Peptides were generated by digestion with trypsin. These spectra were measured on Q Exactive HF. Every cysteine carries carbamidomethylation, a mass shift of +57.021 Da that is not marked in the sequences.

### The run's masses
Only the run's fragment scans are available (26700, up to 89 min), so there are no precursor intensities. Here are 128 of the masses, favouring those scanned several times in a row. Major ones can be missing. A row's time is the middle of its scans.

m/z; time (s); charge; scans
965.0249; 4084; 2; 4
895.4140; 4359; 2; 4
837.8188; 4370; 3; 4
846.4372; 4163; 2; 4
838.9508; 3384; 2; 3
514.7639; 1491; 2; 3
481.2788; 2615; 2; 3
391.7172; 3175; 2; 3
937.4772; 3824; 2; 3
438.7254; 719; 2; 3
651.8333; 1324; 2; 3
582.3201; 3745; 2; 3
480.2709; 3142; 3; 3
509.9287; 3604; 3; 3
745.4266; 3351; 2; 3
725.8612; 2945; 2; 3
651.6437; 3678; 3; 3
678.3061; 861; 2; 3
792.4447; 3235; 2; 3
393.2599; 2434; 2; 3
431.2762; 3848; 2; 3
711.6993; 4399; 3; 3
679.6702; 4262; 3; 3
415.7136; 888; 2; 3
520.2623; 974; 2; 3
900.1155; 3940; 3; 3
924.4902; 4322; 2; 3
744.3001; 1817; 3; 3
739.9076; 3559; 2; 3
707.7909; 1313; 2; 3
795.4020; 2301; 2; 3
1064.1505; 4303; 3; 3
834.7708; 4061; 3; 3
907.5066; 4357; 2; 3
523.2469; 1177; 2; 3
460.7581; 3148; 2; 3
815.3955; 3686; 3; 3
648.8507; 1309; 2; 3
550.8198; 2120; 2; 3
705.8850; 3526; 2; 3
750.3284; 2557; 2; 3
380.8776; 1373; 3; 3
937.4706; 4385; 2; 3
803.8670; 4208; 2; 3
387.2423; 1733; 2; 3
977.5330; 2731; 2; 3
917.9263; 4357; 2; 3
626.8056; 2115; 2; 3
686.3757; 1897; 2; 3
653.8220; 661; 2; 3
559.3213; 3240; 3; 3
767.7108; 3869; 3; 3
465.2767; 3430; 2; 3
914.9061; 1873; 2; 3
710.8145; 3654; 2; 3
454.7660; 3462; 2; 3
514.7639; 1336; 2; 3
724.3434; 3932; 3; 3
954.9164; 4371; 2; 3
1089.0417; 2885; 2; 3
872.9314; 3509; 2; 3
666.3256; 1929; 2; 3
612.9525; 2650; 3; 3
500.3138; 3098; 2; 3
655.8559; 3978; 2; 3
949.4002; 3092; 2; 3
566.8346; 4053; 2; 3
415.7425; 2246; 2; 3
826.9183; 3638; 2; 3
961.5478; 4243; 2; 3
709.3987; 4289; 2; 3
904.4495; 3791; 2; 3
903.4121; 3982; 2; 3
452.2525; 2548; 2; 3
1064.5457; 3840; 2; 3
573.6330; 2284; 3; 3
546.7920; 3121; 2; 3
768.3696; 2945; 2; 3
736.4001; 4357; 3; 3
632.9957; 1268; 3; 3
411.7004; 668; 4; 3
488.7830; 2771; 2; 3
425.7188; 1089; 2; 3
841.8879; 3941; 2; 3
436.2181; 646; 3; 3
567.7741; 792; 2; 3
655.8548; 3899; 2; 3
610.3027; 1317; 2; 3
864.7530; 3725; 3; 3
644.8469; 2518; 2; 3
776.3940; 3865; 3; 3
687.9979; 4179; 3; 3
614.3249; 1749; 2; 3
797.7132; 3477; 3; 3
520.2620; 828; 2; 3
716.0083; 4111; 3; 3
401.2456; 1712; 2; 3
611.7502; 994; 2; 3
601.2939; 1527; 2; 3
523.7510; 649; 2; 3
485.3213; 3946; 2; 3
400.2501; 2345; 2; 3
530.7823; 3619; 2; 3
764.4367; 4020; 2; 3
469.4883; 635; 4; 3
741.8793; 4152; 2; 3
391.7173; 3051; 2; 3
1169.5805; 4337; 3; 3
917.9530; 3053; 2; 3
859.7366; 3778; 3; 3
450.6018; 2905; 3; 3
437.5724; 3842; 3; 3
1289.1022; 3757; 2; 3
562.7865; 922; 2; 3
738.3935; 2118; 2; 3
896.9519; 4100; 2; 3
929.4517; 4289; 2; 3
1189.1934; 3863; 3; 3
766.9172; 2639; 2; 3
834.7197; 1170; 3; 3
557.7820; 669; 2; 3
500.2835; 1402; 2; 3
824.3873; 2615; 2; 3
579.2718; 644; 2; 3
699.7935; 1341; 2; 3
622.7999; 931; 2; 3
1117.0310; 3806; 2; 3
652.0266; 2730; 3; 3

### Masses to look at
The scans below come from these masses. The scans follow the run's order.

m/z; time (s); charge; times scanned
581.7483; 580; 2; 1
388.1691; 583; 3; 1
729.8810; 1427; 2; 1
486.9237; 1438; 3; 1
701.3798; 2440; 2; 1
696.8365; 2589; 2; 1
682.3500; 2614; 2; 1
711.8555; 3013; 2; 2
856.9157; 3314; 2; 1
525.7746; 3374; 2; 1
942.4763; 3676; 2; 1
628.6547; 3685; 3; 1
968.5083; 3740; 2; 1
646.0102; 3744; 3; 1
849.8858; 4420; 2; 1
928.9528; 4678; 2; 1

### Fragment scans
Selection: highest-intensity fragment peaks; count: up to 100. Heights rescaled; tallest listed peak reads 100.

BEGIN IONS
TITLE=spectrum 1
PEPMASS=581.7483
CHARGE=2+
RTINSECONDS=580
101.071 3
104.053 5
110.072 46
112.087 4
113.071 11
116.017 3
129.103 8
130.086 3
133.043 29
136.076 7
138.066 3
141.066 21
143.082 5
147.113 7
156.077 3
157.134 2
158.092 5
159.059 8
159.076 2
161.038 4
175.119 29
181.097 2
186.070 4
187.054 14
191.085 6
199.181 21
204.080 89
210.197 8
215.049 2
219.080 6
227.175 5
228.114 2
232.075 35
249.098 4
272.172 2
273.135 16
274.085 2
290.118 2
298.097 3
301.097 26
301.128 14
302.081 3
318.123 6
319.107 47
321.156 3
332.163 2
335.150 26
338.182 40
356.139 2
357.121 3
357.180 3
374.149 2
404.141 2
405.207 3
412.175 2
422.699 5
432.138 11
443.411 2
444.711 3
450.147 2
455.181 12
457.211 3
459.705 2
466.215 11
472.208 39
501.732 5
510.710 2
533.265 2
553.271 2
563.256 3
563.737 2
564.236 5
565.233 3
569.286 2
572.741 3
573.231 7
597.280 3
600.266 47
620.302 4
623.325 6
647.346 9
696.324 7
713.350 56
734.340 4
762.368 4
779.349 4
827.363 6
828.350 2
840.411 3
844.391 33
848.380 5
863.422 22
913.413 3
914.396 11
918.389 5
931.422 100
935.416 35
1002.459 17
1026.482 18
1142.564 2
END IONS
Assignments: 175.12 [y1 +R] | 335.15 [y2 +C] | 472.21 [y3 +H] | 600.27 [y4 +Q] | 713.35 [y5 +L] | 357.18 [y5++] | 844.39 [y6 +M] | 422.70 [y6++] | 931.42 [y7 +S] | 466.22 [y7++] | 1002.46 [y8 +A] | 501.73 [y8++] | 232.08 [b2 +CA] | 319.11 [b3 +S] | 450.15 [b4 +M] | 828.35 [b7 +LQH] | 158.09 [y1-NH3] | 318.12 [y2-NH3] | 455.18 [y3-NH3] | 696.32 [y5-NH3] | 827.36 [y6-NH3] | 913.41 [y7-H2O] | 914.40 [y7-NH3] | 457.21 [y7-H2O++] | 301.10 [b3-H2O] | 432.14 [b4-H2O] | 133.04 [a1] | 204.08 [a2] | 572.74 [precursor-H2O++] | 573.23 [precursor-NH3++] | 141.07 [int AS-H2O] | 159.08 [int AS] | 191.09 [int SM-CO] | 219.08 [int SM] | 290.12 [int ASM] | 298.10 [int HC] | 332.16 [int SML] | 101.07 [imm Q] | 104.05 [imm M] | 110.07 [imm H] | 112.09 [imm R-NH3]
Proposed sequence: CASMLQHCR
How sure: 99%

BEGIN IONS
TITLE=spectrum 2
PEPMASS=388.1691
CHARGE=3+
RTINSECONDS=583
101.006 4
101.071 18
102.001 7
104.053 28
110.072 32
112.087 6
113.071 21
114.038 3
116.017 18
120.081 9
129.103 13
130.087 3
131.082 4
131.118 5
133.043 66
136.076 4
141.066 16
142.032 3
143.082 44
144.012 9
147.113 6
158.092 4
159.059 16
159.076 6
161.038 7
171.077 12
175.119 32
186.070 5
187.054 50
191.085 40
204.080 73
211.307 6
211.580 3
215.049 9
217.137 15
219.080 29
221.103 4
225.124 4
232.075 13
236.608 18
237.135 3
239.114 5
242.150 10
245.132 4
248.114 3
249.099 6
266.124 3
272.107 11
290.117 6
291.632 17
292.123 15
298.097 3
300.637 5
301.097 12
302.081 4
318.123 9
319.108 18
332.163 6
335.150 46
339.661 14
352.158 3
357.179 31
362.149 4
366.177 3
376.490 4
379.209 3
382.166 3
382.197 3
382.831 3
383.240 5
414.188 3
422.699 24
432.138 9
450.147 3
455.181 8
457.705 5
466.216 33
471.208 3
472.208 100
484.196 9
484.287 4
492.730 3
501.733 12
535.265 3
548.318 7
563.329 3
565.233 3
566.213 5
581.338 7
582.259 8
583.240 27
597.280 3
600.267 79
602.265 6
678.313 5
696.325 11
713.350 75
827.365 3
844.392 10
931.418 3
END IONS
Same neutral mass as scan 1, in a different charge state and at about the same time. The peaks in common include that scan's y4, y5, y5++, y6, y6++, y7, y7++ and y8++.
Assignments: 175.12 [y1 +R] | 335.15 [y2 +C] | 472.21 [y3 +H] | 236.61 [y3++] | 600.27 [y4 +Q] | 300.64 [y4++] | 713.35 [y5 +L] | 357.18 [y5++] | 844.39 [y6 +M] | 422.70 [y6++] | 931.42 [y7 +S] | 466.22 [y7++] | 501.73 [y8++ +A] | 232.08 [b2 +CA] | 319.11 [b3 +S] | 450.15 [b4 +M] | 158.09 [y1-NH3] | 318.12 [y2-NH3] | 455.18 [y3-NH3] | 582.26 [y4-H2O] | 583.24 [y4-NH3] | 292.12 [y4-NH3++] | 696.33 [y5-NH3] | 827.37 [y6-NH3] | 414.19 [y6-NH3++] | 457.71 [y7-NH3++] | 492.73 [y8-H2O++] | 301.10 [b3-H2O] | 432.14 [b4-H2O] | 133.04 [a1] | 204.08 [a2] | 382.17 [precursor-H2O+++] | 131.08 [int AS-CO] | 141.07 [int AS-H2O] | 159.08 [int AS] | 191.09 [int SM-CO] | 217.14 [int ML-CO] | 219.08 [int SM] | 242.15 [int LQ] | 245.13 [int ML] | 266.12 [int QH] | 272.11 [int ASM-H2O] | 290.12 [int ASM] | 298.10 [int HC] | 332.16 [int SML] | 379.21 [int LQH] | 101.07 [imm Q] | 104.05 [imm M] | 110.07 [imm H] | 112.09 [imm R-NH3]
Proposed sequence: CASMLQHCR
How sure: 99%

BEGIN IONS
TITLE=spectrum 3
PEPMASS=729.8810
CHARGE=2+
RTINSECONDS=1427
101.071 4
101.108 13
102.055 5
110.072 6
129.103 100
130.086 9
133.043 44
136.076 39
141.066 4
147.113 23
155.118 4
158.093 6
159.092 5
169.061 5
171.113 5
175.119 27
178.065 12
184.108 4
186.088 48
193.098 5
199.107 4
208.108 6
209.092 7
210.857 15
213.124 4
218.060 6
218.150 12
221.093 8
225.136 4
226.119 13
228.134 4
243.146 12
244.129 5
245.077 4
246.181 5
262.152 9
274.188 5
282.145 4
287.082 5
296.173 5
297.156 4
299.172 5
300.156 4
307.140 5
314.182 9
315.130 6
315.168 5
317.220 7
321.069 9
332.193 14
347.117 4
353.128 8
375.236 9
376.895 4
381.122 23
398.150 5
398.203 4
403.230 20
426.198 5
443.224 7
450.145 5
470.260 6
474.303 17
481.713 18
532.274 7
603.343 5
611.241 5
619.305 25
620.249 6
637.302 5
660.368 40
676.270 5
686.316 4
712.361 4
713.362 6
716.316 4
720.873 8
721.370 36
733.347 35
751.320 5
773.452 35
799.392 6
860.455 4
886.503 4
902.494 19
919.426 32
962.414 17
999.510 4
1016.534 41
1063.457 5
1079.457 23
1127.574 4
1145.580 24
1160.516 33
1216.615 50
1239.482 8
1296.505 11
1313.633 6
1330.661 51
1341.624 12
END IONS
Assignments: 175.12 [y1 +R] | 274.19 [y2 +V] | 375.24 [y3 +T] | 474.30 [y4 +V] | 603.34 [y5 +E] | 660.37 [y6 +G] | 773.45 [y7 +L] | 902.49 [y8 +E] | 1016.53 [y9 +N] | 1145.58 [y10 +E] | 1216.62 [y11 +A] | 1330.66 [y12 +N] | 243.15 [b2 +KN] | 314.18 [b3 +A] | 443.22 [b4 +E] | 686.32 [b6 +NE] | 799.39 [b7 +L] | 158.09 [y1-NH3] | 999.51 [y9-NH3] | 1127.57 [y10-H2O] | 1313.63 [y12-NH3] | 225.14 [b2-H2O] | 226.12 [b2-NH3] | 296.17 [b3-H2O] | 297.16 [b3-NH3] | 426.20 [b4-NH3] | 101.11 [a1] | 720.87 [precursor-H2O++] | 721.37 [precursor-NH3++] | 282.15 [int ELG-H2O] | 300.16 [int ELG] | 315.13 [int NAE] | 102.06 [imm E]
Proposed sequence: KNAENELGEVTVR
How sure: 99%

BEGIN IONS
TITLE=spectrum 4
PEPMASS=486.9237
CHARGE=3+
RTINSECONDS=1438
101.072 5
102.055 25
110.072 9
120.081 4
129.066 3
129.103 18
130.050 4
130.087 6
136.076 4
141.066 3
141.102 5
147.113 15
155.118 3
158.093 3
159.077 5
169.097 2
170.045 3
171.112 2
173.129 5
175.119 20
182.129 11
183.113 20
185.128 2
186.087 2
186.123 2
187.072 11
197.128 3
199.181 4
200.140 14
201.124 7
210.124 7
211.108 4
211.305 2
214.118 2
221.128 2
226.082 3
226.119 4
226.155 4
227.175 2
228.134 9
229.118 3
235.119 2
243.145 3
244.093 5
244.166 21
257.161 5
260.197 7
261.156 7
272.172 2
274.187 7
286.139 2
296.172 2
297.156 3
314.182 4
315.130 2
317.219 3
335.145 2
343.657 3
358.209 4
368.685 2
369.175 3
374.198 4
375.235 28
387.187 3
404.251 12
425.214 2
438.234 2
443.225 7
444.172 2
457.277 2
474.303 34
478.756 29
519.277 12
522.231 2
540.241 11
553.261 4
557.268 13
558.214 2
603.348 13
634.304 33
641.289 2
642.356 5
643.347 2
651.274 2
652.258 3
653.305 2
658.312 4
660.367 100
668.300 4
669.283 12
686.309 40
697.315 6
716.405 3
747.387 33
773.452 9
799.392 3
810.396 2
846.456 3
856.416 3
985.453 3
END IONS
Same neutral mass as scan 3, at another charge and at about the same time. Shared peaks include scan 3's b7, y1, y2, y3, y4, y5, y6 and y7.
Assignments: 175.12 [y1 +R] | 274.19 [y2 +V] | 375.24 [y3 +T] | 474.30 [y4 +V] | 603.35 [y5 +E] | 660.37 [y6 +G] | 773.45 [y7 +L] | 243.15 [b2 +KN] | 314.18 [b3 +A] | 443.23 [b4 +E] | 557.27 [b5 +N] | 686.31 [b6 +E] | 343.66 [b6++] | 799.39 [b7 +L] | 856.42 [b8 +G] | 985.45 [b9 +E] | 158.09 [y1-NH3] | 257.16 [y2-NH3] | 358.21 [y3-NH3] | 457.28 [y4-NH3] | 642.36 [y6-H2O] | 643.35 [y6-NH3] | 226.12 [b2-NH3] | 296.17 [b3-H2O] | 297.16 [b3-NH3] | 425.21 [b4-H2O] | 540.24 [b5-NH3] | 668.30 [b6-H2O] | 669.28 [b6-NH3] | 335.15 [b6-NH3++] | 658.31 [a6] | 159.08 [int GE-CO] | 171.11 [int LG] | 173.13 [int VT-CO] | 183.11 [int VT-H2O] | 186.09 [int NA] | 187.07 [int GE] | 201.12 [int VT] | 211.11 [int EV-H2O] | 226.08 [int EN-H2O] | 229.12 [int EV] | 244.09 [int EN] | 286.14 [int GEV] | 315.13 [int NAE] | 387.19 [int GEVT] | 444.17 [int AENE] | 102.06 [imm E]
Proposed sequence: KNAENELGEVTVR
How sure: 99%

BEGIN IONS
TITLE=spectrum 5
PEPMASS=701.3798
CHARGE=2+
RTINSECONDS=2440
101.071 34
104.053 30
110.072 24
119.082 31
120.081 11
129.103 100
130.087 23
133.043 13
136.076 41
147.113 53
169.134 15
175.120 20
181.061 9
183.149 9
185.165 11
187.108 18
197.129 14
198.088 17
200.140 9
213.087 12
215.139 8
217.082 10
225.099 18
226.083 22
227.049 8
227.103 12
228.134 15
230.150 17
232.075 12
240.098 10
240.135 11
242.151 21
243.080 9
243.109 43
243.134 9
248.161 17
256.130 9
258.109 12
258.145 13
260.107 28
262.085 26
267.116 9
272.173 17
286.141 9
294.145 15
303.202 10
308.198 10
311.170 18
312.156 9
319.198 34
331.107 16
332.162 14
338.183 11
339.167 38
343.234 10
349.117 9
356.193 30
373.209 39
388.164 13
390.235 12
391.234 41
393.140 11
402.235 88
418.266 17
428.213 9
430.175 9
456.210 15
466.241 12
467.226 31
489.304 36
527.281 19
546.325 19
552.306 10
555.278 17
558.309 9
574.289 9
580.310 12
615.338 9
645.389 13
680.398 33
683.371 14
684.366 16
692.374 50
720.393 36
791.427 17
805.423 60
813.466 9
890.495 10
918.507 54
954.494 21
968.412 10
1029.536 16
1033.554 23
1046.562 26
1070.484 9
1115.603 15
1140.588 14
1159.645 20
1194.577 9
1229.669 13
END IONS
Assignments: 147.11 [y1 +K] | 248.16 [y2 +T] | 319.20 [y3 +A] | 418.27 [y4 +V] | 546.33 [y5 +Q] | 645.39 [y6 +V] | 805.42 [y7 +C] | 918.51 [y8 +I] | 1046.56 [y9 +Q] | 1159.65 [y10 +L] | 243.11 [b2 +QN] | 356.19 [b3 +L] | 129.10 [y1-H2O] | 130.09 [y1-NH3] | 230.15 [y2-H2O] | 1029.54 [y9-NH3] | 225.10 [b2-H2O] | 226.08 [b2-NH3] | 338.18 [b3-H2O] | 339.17 [b3-NH3] | 466.24 [b4-H2O] | 467.23 [b4-NH3] | 580.31 [b5-NH3] | 101.07 [a1] | 692.37 [precursor-H2O++] | 388.16 [int CVQ] | 133.04 [imm C(cam)]
Proposed sequence: QNLQICVQVATK
How sure: 99%

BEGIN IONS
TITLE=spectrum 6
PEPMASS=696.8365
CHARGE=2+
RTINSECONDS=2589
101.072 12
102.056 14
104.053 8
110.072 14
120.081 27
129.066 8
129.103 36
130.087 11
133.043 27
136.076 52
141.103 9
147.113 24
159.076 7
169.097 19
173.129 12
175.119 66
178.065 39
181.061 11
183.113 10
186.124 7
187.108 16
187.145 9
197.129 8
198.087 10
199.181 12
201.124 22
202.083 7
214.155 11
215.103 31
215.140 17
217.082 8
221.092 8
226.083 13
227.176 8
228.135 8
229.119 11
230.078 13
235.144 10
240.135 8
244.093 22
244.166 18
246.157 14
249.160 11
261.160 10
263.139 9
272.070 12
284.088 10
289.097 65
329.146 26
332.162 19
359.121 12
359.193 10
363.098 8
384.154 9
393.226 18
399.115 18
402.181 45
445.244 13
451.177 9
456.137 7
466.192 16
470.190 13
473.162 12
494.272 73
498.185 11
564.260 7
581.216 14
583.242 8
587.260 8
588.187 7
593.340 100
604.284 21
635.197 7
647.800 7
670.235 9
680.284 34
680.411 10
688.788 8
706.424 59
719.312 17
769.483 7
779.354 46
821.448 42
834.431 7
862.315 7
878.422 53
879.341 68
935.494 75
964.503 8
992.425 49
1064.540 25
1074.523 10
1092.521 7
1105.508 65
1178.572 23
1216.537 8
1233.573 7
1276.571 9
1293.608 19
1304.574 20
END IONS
Assignments: 175.12 [y1 +R] | 246.16 [y2 +A] | 393.23 [y3 +F] | 494.27 [y4 +T] | 593.34 [y5 +V] | 706.42 [y6 +I] | 821.45 [y7 +D] | 935.49 [y8 +N] | 1064.54 [y9 +E] | 1178.57 [y10 +N] | 1293.61 [y11 +D] | 215.10 [b2 +VD] | 329.15 [b3 +N] | 1276.57 [y11-NH3] | 670.24 [b6-NH3] | 187.11 [a2] | 359.12 [int DNE] | 473.16 [int DNEN] | 102.06 [imm E] | 120.08 [imm F]
Proposed sequence: VDNENDIVTFAR
How sure: 99%

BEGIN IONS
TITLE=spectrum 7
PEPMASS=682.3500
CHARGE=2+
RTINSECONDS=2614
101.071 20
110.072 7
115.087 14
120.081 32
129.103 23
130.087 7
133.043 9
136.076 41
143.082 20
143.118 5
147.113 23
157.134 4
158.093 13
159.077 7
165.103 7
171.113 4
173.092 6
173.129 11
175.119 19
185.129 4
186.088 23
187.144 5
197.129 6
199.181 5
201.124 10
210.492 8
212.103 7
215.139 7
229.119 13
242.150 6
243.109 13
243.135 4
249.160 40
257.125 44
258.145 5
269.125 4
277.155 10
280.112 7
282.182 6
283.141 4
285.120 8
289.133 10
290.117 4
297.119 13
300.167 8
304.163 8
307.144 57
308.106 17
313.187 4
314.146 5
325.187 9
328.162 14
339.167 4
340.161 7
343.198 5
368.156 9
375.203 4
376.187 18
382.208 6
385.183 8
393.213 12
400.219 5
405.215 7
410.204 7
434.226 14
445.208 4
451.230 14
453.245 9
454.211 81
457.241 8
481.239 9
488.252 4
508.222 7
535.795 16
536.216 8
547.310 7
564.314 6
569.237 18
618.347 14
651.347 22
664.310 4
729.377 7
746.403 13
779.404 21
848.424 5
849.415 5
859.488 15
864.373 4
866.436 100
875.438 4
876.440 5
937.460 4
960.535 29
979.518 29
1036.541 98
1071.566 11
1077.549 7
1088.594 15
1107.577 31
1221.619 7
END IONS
Assignments: 175.12 [y1 +R] | 304.16 [y2 +E] | 451.23 [y3 +F] | 564.31 [y4 +L] | 651.35 [y5 +S] | 779.40 [y6 +Q] | 866.44 [y7 +S] | 979.52 [y8 +L] | 1036.54 [y9 +G] | 1107.58 [y10 +A] | 1221.62 [y11 +N] | 143.08 [b2 +AA] | 257.13 [b3 +N] | 328.16 [b4 +A] | 385.18 [b5 +G] | 158.09 [y1-NH3] | 848.42 [y7-H2O] | 849.42 [y7-NH3] | 368.16 [b5-NH3] | 481.24 [b6-NH3] | 115.09 [a2] | 300.17 [a4] | 242.15 [int AGL] | 243.11 [int NAG] | 258.15 [int GLS] | 314.15 [int ANAG] | 101.07 [imm Q] | 120.08 [imm F]
Proposed sequence: AANAGLSQSLFER
How sure: 99%

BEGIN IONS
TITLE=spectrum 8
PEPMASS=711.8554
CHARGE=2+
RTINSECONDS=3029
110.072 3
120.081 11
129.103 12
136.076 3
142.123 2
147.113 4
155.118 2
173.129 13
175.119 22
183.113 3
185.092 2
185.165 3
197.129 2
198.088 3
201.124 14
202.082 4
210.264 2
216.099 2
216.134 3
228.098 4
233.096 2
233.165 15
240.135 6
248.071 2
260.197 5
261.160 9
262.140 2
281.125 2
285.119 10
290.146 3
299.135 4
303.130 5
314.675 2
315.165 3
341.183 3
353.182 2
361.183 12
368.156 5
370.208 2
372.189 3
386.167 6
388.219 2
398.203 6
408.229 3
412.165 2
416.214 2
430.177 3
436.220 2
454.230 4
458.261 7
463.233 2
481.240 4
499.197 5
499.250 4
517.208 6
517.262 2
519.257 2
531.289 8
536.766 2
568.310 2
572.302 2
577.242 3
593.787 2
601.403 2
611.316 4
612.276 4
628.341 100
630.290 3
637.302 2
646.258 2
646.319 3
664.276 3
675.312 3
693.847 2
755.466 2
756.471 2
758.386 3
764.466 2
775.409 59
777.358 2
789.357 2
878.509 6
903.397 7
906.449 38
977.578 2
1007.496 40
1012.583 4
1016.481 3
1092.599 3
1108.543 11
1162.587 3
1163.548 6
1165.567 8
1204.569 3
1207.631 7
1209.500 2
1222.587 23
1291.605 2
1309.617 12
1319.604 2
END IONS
Assignments: 175.12 [y1 +R] | 290.15 [y2 +D] | 361.18 [y3 +A] | 531.29 [y5 +GI] | 628.34 [y6 +P] | 775.41 [y7 +F] | 906.45 [y8 +M] | 1007.50 [y9 +T] | 1108.54 [y10 +T] | 1165.57 [y11 +G] | 1222.59 [y12 +G] | 1309.62 [y13 +S] | 201.12 [b2 +LS] | 315.17 [b4 +GG] | 416.21 [b5 +T] | 517.26 [b6 +T] | 611.32 [y6-NH3] | 758.39 [y7-NH3] | 1204.57 [y12-H2O] | 1291.61 [y13-H2O] | 183.11 [b2-H2O] | 240.14 [b3-H2O] | 398.20 [b5-H2O] | 499.25 [b6-H2O] | 630.29 [b7-H2O] | 777.36 [b8-H2O] | 173.13 [a2] | 388.22 [a5] | 198.09 [int GGT-H2O] | 202.08 [int SGG] | 216.10 [int GGT] | 233.10 [int TM] | 303.13 [int SGGT] | 454.23 [int PGIAD] | 120.08 [imm F]
Proposed sequence: LSGGTTMFPGIADR
How sure: 99%

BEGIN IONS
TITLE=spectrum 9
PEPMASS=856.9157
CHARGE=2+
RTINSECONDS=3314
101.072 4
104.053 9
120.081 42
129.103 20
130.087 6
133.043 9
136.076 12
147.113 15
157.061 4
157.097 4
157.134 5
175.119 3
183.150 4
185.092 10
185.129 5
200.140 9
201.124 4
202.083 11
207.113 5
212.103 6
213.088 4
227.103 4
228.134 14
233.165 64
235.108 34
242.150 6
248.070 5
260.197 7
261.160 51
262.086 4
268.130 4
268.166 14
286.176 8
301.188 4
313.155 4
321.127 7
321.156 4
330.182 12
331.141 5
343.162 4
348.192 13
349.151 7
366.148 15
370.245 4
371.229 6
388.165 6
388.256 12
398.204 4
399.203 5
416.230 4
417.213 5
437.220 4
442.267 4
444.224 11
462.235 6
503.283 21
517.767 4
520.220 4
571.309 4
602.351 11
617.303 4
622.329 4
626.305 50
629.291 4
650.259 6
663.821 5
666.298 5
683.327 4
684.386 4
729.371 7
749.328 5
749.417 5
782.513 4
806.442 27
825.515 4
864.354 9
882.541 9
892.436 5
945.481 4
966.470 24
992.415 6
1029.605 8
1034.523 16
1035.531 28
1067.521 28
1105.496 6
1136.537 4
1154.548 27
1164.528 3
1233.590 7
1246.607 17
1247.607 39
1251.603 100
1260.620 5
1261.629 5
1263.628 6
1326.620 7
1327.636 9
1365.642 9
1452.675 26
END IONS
Assignments: 147.11 [y1 +K] | 260.20 [y2 +L] | 388.26 [y3 +Q] | 503.28 [y4 +D] | 602.35 [y5 +V] | 749.42 [y6 +F] | 806.44 [y7 +G] | 966.47 [y8 +C] | 1067.52 [y9 +T] | 1154.55 [y10 +S] | 1251.60 [y11 +P] | 626.31 [y11++] | 1365.64 [y12 +N] | 683.33 [y12++] | 1452.68 [y13 +S] | 261.16 [b2 +IF] | 348.19 [b3 +S] | 462.24 [b4 +N] | 129.10 [y1-H2O] | 130.09 [y1-NH3] | 370.25 [y3-H2O] | 371.23 [y3-NH3] | 1136.54 [y10-H2O] | 1233.59 [y11-H2O] | 617.30 [y11-H2O++] | 330.18 [b3-H2O] | 444.22 [b4-H2O] | 629.29 [b6-NH3] | 233.17 [a2] | 157.10 [int PS-CO] | 185.09 [int PS] | 202.08 [int SN] | 207.11 [int FS-CO] | 212.10 [int NP] | 235.11 [int FS] | 242.15 [int QL] | 262.09 [int TC] | 331.14 [int FSN-H2O] | 343.16 [int VDQ] | 349.15 [int FSN] | 650.26 [int PSTCGF] | 101.07 [imm Q] | 120.08 [imm F] | 133.04 [imm C(cam)]
Proposed sequence: IFSNPSTCGFVDQLK
How sure: 99%

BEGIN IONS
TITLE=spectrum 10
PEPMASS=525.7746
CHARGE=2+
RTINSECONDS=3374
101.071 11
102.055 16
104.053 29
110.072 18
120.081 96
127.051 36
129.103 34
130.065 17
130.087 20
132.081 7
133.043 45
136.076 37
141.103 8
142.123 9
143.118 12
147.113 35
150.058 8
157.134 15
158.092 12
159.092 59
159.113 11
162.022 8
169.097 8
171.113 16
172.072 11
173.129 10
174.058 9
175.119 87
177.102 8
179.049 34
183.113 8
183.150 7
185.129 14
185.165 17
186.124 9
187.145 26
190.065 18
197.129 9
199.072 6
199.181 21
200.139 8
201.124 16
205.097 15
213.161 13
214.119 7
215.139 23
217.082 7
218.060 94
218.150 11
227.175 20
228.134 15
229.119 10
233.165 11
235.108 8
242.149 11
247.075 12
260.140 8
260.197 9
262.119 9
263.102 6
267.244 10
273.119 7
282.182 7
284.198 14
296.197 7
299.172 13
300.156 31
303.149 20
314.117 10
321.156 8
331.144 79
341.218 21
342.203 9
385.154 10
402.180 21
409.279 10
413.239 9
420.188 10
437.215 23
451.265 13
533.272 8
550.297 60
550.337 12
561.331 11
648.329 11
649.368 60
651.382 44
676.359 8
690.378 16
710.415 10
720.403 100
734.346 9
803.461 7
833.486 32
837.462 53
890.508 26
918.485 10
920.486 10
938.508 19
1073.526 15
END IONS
Assignments: 175.12 [y1 +R] | 437.22 [y3 +FD] | 550.30 [y4 +L] | 649.37 [y5 +V] | 720.40 [y6 +A] | 833.49 [y7 +L] | 890.51 [y8 +G] | 218.06 [b2 +CG] | 331.14 [b3 +L] | 402.18 [b4 +A] | 158.09 [y1-NH3] | 273.12 [y2-NH3] | 420.19 [y3-NH3] | 533.27 [y4-NH3] | 133.04 [a1] | 190.07 [a2] | 303.15 [a3] | 242.15 [int GLA] | 284.20 [int LAV] | 341.22 [int GLAV] | 120.08 [imm F]
Proposed sequence: CGLAVLFDR
How sure: 99%

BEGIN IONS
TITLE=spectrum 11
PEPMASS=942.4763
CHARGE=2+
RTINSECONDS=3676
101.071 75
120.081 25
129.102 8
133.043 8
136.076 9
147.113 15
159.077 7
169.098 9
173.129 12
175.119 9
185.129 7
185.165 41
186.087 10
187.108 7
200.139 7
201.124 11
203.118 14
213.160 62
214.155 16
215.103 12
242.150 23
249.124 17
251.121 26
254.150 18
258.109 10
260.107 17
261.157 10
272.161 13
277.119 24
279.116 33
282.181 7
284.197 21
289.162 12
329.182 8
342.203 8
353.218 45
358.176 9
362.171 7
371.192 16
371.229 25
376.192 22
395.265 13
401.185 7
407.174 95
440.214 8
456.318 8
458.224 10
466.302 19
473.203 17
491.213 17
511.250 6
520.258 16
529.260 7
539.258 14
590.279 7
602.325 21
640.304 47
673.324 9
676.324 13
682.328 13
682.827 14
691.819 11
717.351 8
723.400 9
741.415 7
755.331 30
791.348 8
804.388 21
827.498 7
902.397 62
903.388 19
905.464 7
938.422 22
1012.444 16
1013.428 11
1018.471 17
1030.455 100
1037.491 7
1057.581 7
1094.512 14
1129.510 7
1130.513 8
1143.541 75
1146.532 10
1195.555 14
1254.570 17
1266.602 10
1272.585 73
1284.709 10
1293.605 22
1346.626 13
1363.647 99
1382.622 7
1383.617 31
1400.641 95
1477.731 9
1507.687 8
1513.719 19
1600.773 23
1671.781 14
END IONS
Assignments: 175.12 [y1 +R] | 289.16 [y3 +GG] | 376.19 [y4 +S] | 539.26 [y5 +Y] | 640.30 [y6 +T] | 755.33 [y7 +D] | 902.40 [y8 +F] | 1030.46 [y9 +Q] | 1143.54 [y10 +I] | 1272.59 [y11 +E] | 1400.64 [y12 +Q] | 1513.72 [y13 +I] | 1600.77 [y14 +S] | 1671.78 [y15 +A] | 213.16 [b2 +VL] | 284.20 [b3 +A] | 371.23 [b4 +S] | 741.42 [b7 +IQE] | 1012.44 [y9-H2O] | 1013.43 [y9-NH3] | 1254.57 [y11-H2O] | 1382.62 [y12-H2O] | 1383.62 [y12-NH3] | 691.82 [y12-H2O++] | 353.22 [b4-H2O] | 466.30 [b5-H2O] | 723.40 [b7-H2O] | 185.17 [a2] | 159.08 [int AS] | 173.13 [int SI-CO] | 185.13 [int LA] | 201.12 [int SI] | 214.16 [int IQ-CO] | 242.15 [int IQ] | 254.15 [int LAS-H2O] | 258.11 [int QE] | 272.16 [int LAS] | 329.18 [int SIQ] | 371.19 [int IQE] | 458.22 [int SIQE] | 101.07 [imm Q] | 120.08 [imm F] | 136.08 [imm Y]
Proposed sequence: VLASIQEIQFDTYSGGR
How sure: 99%

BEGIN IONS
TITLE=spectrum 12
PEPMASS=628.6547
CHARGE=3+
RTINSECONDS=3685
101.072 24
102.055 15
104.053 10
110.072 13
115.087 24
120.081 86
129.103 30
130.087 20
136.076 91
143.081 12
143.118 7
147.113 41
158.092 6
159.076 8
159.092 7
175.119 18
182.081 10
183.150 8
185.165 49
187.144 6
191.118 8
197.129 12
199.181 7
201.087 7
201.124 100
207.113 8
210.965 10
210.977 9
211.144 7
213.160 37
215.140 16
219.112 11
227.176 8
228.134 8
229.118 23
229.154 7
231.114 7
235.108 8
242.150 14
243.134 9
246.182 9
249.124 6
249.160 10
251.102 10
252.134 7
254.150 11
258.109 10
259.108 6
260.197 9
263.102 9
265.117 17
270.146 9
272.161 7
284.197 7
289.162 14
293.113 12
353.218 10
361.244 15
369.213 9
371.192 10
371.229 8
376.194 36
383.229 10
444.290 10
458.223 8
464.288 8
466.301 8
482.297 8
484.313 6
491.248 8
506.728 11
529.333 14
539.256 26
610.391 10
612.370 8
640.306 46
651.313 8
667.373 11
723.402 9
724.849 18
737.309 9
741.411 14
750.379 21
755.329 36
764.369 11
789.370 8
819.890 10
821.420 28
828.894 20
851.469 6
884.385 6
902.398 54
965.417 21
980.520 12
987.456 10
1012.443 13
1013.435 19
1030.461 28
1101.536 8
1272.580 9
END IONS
The same neutral mass as scan 11, at another charge and at about the same time. The peaks in common include scan 11's y3, y4, y5, y6, y7, y8, y9 and y11.
Assignments: 175.12 [y1 +R] | 289.16 [y3 +GG] | 376.19 [y4 +S] | 539.26 [y5 +Y] | 640.31 [y6 +T] | 755.33 [y7 +D] | 902.40 [y8 +F] | 1030.46 [y9 +Q] | 1272.58 [y11 +EI] | 213.16 [b2 +VL] | 284.20 [b3 +A] | 371.23 [b4 +S] | 484.31 [b5 +I] | 612.37 [b6 +Q] | 741.41 [b7 +E] | 158.09 [y1-NH3] | 884.39 [y8-H2O] | 1012.44 [y9-H2O] | 1013.44 [y9-NH3] | 506.73 [y9-H2O++] | 353.22 [b4-H2O] | 466.30 [b5-H2O] | 723.40 [b7-H2O] | 185.17 [a2] | 159.08 [int AS] | 201.12 [int SI] | 215.14 [int EI-CO] | 235.11 [int FD-CO] | 242.15 [int IQ] | 243.13 [int EI] | 251.10 [int YS] | 254.15 [int LAS-H2O] | 258.11 [int QE] | 263.10 [int FD] | 265.12 [int TY] | 272.16 [int LAS] | 371.19 [int IQE] | 458.22 [int SIQE] | 101.07 [imm Q] | 102.06 [imm E] | 120.08 [imm F] | 136.08 [imm Y]
Proposed sequence: VLASIQEIQFDTYSGGR
How sure: 99%

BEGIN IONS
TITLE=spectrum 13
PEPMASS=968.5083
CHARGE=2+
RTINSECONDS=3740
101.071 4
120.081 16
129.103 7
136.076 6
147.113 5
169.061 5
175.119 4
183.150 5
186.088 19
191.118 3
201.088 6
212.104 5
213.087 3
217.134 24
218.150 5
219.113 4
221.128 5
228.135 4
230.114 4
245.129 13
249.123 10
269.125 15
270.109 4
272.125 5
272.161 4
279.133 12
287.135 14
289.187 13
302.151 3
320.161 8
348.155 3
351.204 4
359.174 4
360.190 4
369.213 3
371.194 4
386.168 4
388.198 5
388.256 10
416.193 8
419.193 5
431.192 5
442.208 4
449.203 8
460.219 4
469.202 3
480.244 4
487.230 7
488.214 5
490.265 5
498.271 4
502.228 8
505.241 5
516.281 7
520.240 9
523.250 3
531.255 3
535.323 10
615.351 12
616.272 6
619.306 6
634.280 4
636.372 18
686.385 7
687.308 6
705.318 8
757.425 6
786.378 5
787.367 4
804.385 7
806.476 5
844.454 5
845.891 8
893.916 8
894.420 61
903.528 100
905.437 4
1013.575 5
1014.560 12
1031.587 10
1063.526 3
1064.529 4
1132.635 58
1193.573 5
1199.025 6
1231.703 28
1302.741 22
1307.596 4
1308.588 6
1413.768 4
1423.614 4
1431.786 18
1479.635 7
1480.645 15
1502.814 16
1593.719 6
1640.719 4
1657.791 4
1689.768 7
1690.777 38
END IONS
Assignments: 147.11 [y1 +K] | 218.15 [y2 +A] | 289.19 [y3 +A] | 388.26 [y4 +V] | 535.32 [y5 +F] | 636.37 [y6 +T] | 806.48 [y8 +GI] | 903.53 [y9 +P] | 1031.59 [y10 +Q] | 1132.64 [y11 +T] | 1231.70 [y12 +V] | 1302.74 [y13 +A] | 1431.79 [y14 +E] | 1502.81 [y15 +A] | 186.09 [b2 +GQ] | 287.14 [b3 +T] | 505.24 [b5 +FA] | 634.28 [b6 +E] | 705.32 [b7 +A] | 804.39 [b8 +V] | 905.44 [b9 +T] | 129.10 [y1-H2O] | 272.16 [y3-NH3] | 1013.58 [y10-H2O] | 1014.56 [y10-NH3] | 1413.77 [y14-H2O] | 169.06 [b2-NH3] | 269.13 [b3-H2O] | 270.11 [b3-NH3] | 416.19 [b4-H2O] | 487.23 [b5-H2O] | 488.21 [b5-NH3] | 616.27 [b6-H2O] | 687.31 [b7-H2O] | 786.38 [b8-H2O] | 787.37 [b8-NH3] | 191.12 [int FA-CO] | 201.09 [int AE] | 212.10 [int QT-H2O] | 219.11 [int FA] | 221.13 [int TF-CO] | 230.11 [int QT] | 249.12 [int TF] | 272.13 [int AEA] | 302.15 [int TFA-H2O] | 320.16 [int TFA] | 348.16 [int FAE] | 369.21 [int PGIT] | 371.19 [int AEAV] | 419.19 [int FAEA] | 449.20 [int TFAE] | 516.28 [int PGITF] | 615.35 [int PGITFV] | 101.07 [imm Q] | 120.08 [imm F]
Proposed sequence: GQTFAEAVTQPGITFVAAK
How sure: 99%

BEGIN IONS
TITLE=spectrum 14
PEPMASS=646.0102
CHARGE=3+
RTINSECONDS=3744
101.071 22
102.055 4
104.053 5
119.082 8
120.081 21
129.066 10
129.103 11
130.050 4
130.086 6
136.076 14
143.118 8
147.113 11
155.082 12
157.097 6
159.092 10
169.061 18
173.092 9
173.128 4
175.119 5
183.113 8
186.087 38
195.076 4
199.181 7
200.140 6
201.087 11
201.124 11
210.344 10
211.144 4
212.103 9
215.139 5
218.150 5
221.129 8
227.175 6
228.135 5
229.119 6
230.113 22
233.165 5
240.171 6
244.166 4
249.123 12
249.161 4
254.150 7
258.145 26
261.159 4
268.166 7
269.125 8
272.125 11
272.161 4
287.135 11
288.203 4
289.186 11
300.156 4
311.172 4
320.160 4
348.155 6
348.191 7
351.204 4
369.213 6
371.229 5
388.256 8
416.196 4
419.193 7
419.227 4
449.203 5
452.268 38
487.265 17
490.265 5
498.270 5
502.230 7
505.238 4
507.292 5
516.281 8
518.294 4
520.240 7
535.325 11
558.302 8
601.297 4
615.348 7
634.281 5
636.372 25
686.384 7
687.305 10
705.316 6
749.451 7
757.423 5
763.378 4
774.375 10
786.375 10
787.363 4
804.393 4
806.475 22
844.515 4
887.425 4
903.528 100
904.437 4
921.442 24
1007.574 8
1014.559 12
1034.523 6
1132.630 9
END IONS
The same neutral mass as scan 13, at another charge and at about the same time. The peaks in common include that scan's y2, y3, y4, y5, y6, y8, y9 and y11.
Assignments: 147.11 [y1 +K] | 218.15 [y2 +A] | 289.19 [y3 +A] | 388.26 [y4 +V] | 535.33 [y5 +F] | 268.17 [y5++] | 636.37 [y6 +T] | 749.45 [y7 +I] | 806.48 [y8 +G] | 903.53 [y9 +P] | 452.27 [y9++] | 1132.63 [y11 +TQ] | 186.09 [b2 +GQ] | 287.14 [b3 +T] | 505.24 [b5 +FA] | 634.28 [b6 +E] | 705.32 [b7 +A] | 804.39 [b8 +V] | 129.10 [y1-H2O] | 130.09 [y1-NH3] | 200.14 [y2-H2O] | 201.12 [y2-NH3] | 272.16 [y3-NH3] | 371.23 [y4-NH3] | 518.29 [y5-NH3] | 1014.56 [y10-NH3] | 507.29 [y10-H2O++] | 558.30 [y11-NH3++] | 169.06 [b2-NH3] | 269.13 [b3-H2O] | 416.20 [b4-H2O] | 687.31 [b7-H2O] | 786.38 [b8-H2O] | 787.36 [b8-NH3] | 887.43 [b9-H2O] | 155.08 [int PG] | 173.09 [int AE-CO] | 201.09 [int AE] | 212.10 [int QT-H2O] | 215.14 [int IT] | 221.13 [int TF-CO] | 230.11 [int QT] | 249.12 [int TF] | 272.13 [int AEA] | 300.16 [int EAV] | 320.16 [int TFA] | 348.16 [int FAE] | 348.19 [int TFV] | 369.21 [int PGIT] | 419.19 [int FAEA] | 419.23 [int GITF] | 449.20 [int TFAE] | 516.28 [int PGITF] | 615.35 [int PGITFV] | 101.07 [imm Q] | 102.06 [imm E] | 120.08 [imm F]
Proposed sequence: GQTFAEAVTQPGITFVAAK
How sure: 99%

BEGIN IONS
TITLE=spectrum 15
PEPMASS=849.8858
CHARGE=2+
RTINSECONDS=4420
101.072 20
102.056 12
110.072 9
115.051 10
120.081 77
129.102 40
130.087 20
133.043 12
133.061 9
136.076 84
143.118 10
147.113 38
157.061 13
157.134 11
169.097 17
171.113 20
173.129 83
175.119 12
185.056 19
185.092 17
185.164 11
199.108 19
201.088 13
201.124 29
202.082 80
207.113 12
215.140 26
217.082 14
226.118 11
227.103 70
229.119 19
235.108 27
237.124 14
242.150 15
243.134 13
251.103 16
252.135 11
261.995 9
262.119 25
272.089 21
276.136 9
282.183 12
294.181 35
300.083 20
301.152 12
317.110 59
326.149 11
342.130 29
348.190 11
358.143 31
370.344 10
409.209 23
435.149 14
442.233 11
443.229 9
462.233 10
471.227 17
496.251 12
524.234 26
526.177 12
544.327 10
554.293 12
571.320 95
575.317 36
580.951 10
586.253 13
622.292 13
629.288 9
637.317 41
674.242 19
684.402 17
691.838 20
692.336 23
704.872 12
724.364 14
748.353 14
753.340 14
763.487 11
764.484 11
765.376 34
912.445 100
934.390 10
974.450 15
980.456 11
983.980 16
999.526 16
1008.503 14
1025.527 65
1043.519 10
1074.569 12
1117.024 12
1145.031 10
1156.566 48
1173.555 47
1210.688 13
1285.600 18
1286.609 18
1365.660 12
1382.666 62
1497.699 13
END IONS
Assignments: 147.11 [y1 +K] | 294.18 [y2 +F] | 409.21 [y3 +D] | 524.23 [y4 +D] | 637.32 [y5 +L] | 765.38 [y6 +Q] | 912.45 [y7 +F] | 1025.53 [y8 +L] | 1156.57 [y9 +M] | 1285.60 [y10 +E] | 1382.67 [y11 +P] | 691.84 [y11++] | 1497.70 [y12 +D] | 202.08 [b2 +SN] | 317.11 [b3 +D] | 674.24 [b6 +PEM] | 934.39 [b8 +LF] | 129.10 [y1-H2O] | 130.09 [y1-NH3] | 748.35 [y6-NH3] | 1008.50 [y8-NH3] | 185.06 [b2-NH3] | 300.08 [b3-NH3] | 526.18 [b5-NH3] | 342.13 [int DPE] | 358.14 [int PEM] | 471.23 [int PEML] | 101.07 [imm Q] | 102.06 [imm E] | 120.08 [imm F] | 692.34 [y11++ iso1] | 1286.61 [y10 iso1]
Proposed sequence: SNDPEMLFQLDDFK
How sure: 99%

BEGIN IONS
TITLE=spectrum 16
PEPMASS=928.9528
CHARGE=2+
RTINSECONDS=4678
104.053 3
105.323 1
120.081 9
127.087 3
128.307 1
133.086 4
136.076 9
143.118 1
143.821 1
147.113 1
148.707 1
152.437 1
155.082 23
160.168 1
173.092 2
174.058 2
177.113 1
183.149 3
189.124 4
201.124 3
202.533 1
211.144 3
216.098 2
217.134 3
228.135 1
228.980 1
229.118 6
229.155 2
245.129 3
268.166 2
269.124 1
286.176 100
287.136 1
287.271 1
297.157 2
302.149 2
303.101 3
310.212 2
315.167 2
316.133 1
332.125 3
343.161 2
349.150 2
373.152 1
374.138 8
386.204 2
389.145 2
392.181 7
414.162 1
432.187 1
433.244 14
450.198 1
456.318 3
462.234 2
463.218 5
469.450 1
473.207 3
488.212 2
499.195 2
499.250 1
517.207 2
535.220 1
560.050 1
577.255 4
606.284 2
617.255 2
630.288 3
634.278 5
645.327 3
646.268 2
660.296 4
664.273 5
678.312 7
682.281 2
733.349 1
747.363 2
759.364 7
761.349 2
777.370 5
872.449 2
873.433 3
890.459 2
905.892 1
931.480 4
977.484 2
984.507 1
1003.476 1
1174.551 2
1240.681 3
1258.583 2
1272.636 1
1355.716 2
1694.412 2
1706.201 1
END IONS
Assignments: 189.12 [y2 +GI] | 286.18 [y3 +P] | 433.24 [y4 +F] | 229.12 [b2 +DL] | 392.18 [b3 +Y] | 463.22 [b4 +A] | 577.26 [b5 +N] | 678.31 [b6 +T] | 777.37 [b7 +V] | 890.46 [b8 +L] | 977.48 [b9 +S] | 268.17 [y3-H2O] | 660.30 [b6-H2O] | 759.36 [b7-H2O] | 872.45 [b8-H2O] | 873.43 [b8-NH3] | 201.12 [a2] | 127.09 [int PG-CO] | 155.08 [int PG] | 216.10 [int NT] | 217.13 [int FP-CO] | 245.13 [int FP] | 269.12 [int ANT-H2O] | 287.14 [int ANT] | 297.16 [int NTV-H2O] | 302.15 [int FPG] | 315.17 [int NTV] | 349.15 [int YAN] | 386.20 [int ANTV] | 450.20 [int YANT] | 462.23 [int LYAN] | 104.05 [imm M] | 120.08 [imm F] | 136.08 [imm Y]
Proposed sequence: DLYANTVLSGGTTMFPGI
How sure: 99%

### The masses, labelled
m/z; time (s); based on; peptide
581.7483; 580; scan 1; CASMLQHCR
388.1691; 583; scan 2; CASMLQHCR
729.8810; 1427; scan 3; KNAENELGEVTVR
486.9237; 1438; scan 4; KNAENELGEVTVR
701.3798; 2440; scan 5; QNLQICVQVATK
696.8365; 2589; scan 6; VDNENDIVTFAR
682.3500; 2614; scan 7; AANAGLSQSLFER
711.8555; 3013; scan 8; LSGGTTMFPGIADR
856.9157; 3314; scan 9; IFSNPSTCGFVDQLK
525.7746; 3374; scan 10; CGLAVLFDR
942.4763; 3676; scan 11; VLASIQEIQFDTYSGGR
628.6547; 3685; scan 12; VLASIQEIQFDTYSGGR
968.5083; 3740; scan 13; GQTFAEAVTQPGITFVAAK
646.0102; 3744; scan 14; GQTFAEAVTQPGITFVAAK
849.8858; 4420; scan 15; SNDPEMLFQLDDFK
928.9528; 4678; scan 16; DLYANTVLSGGTTMFPGI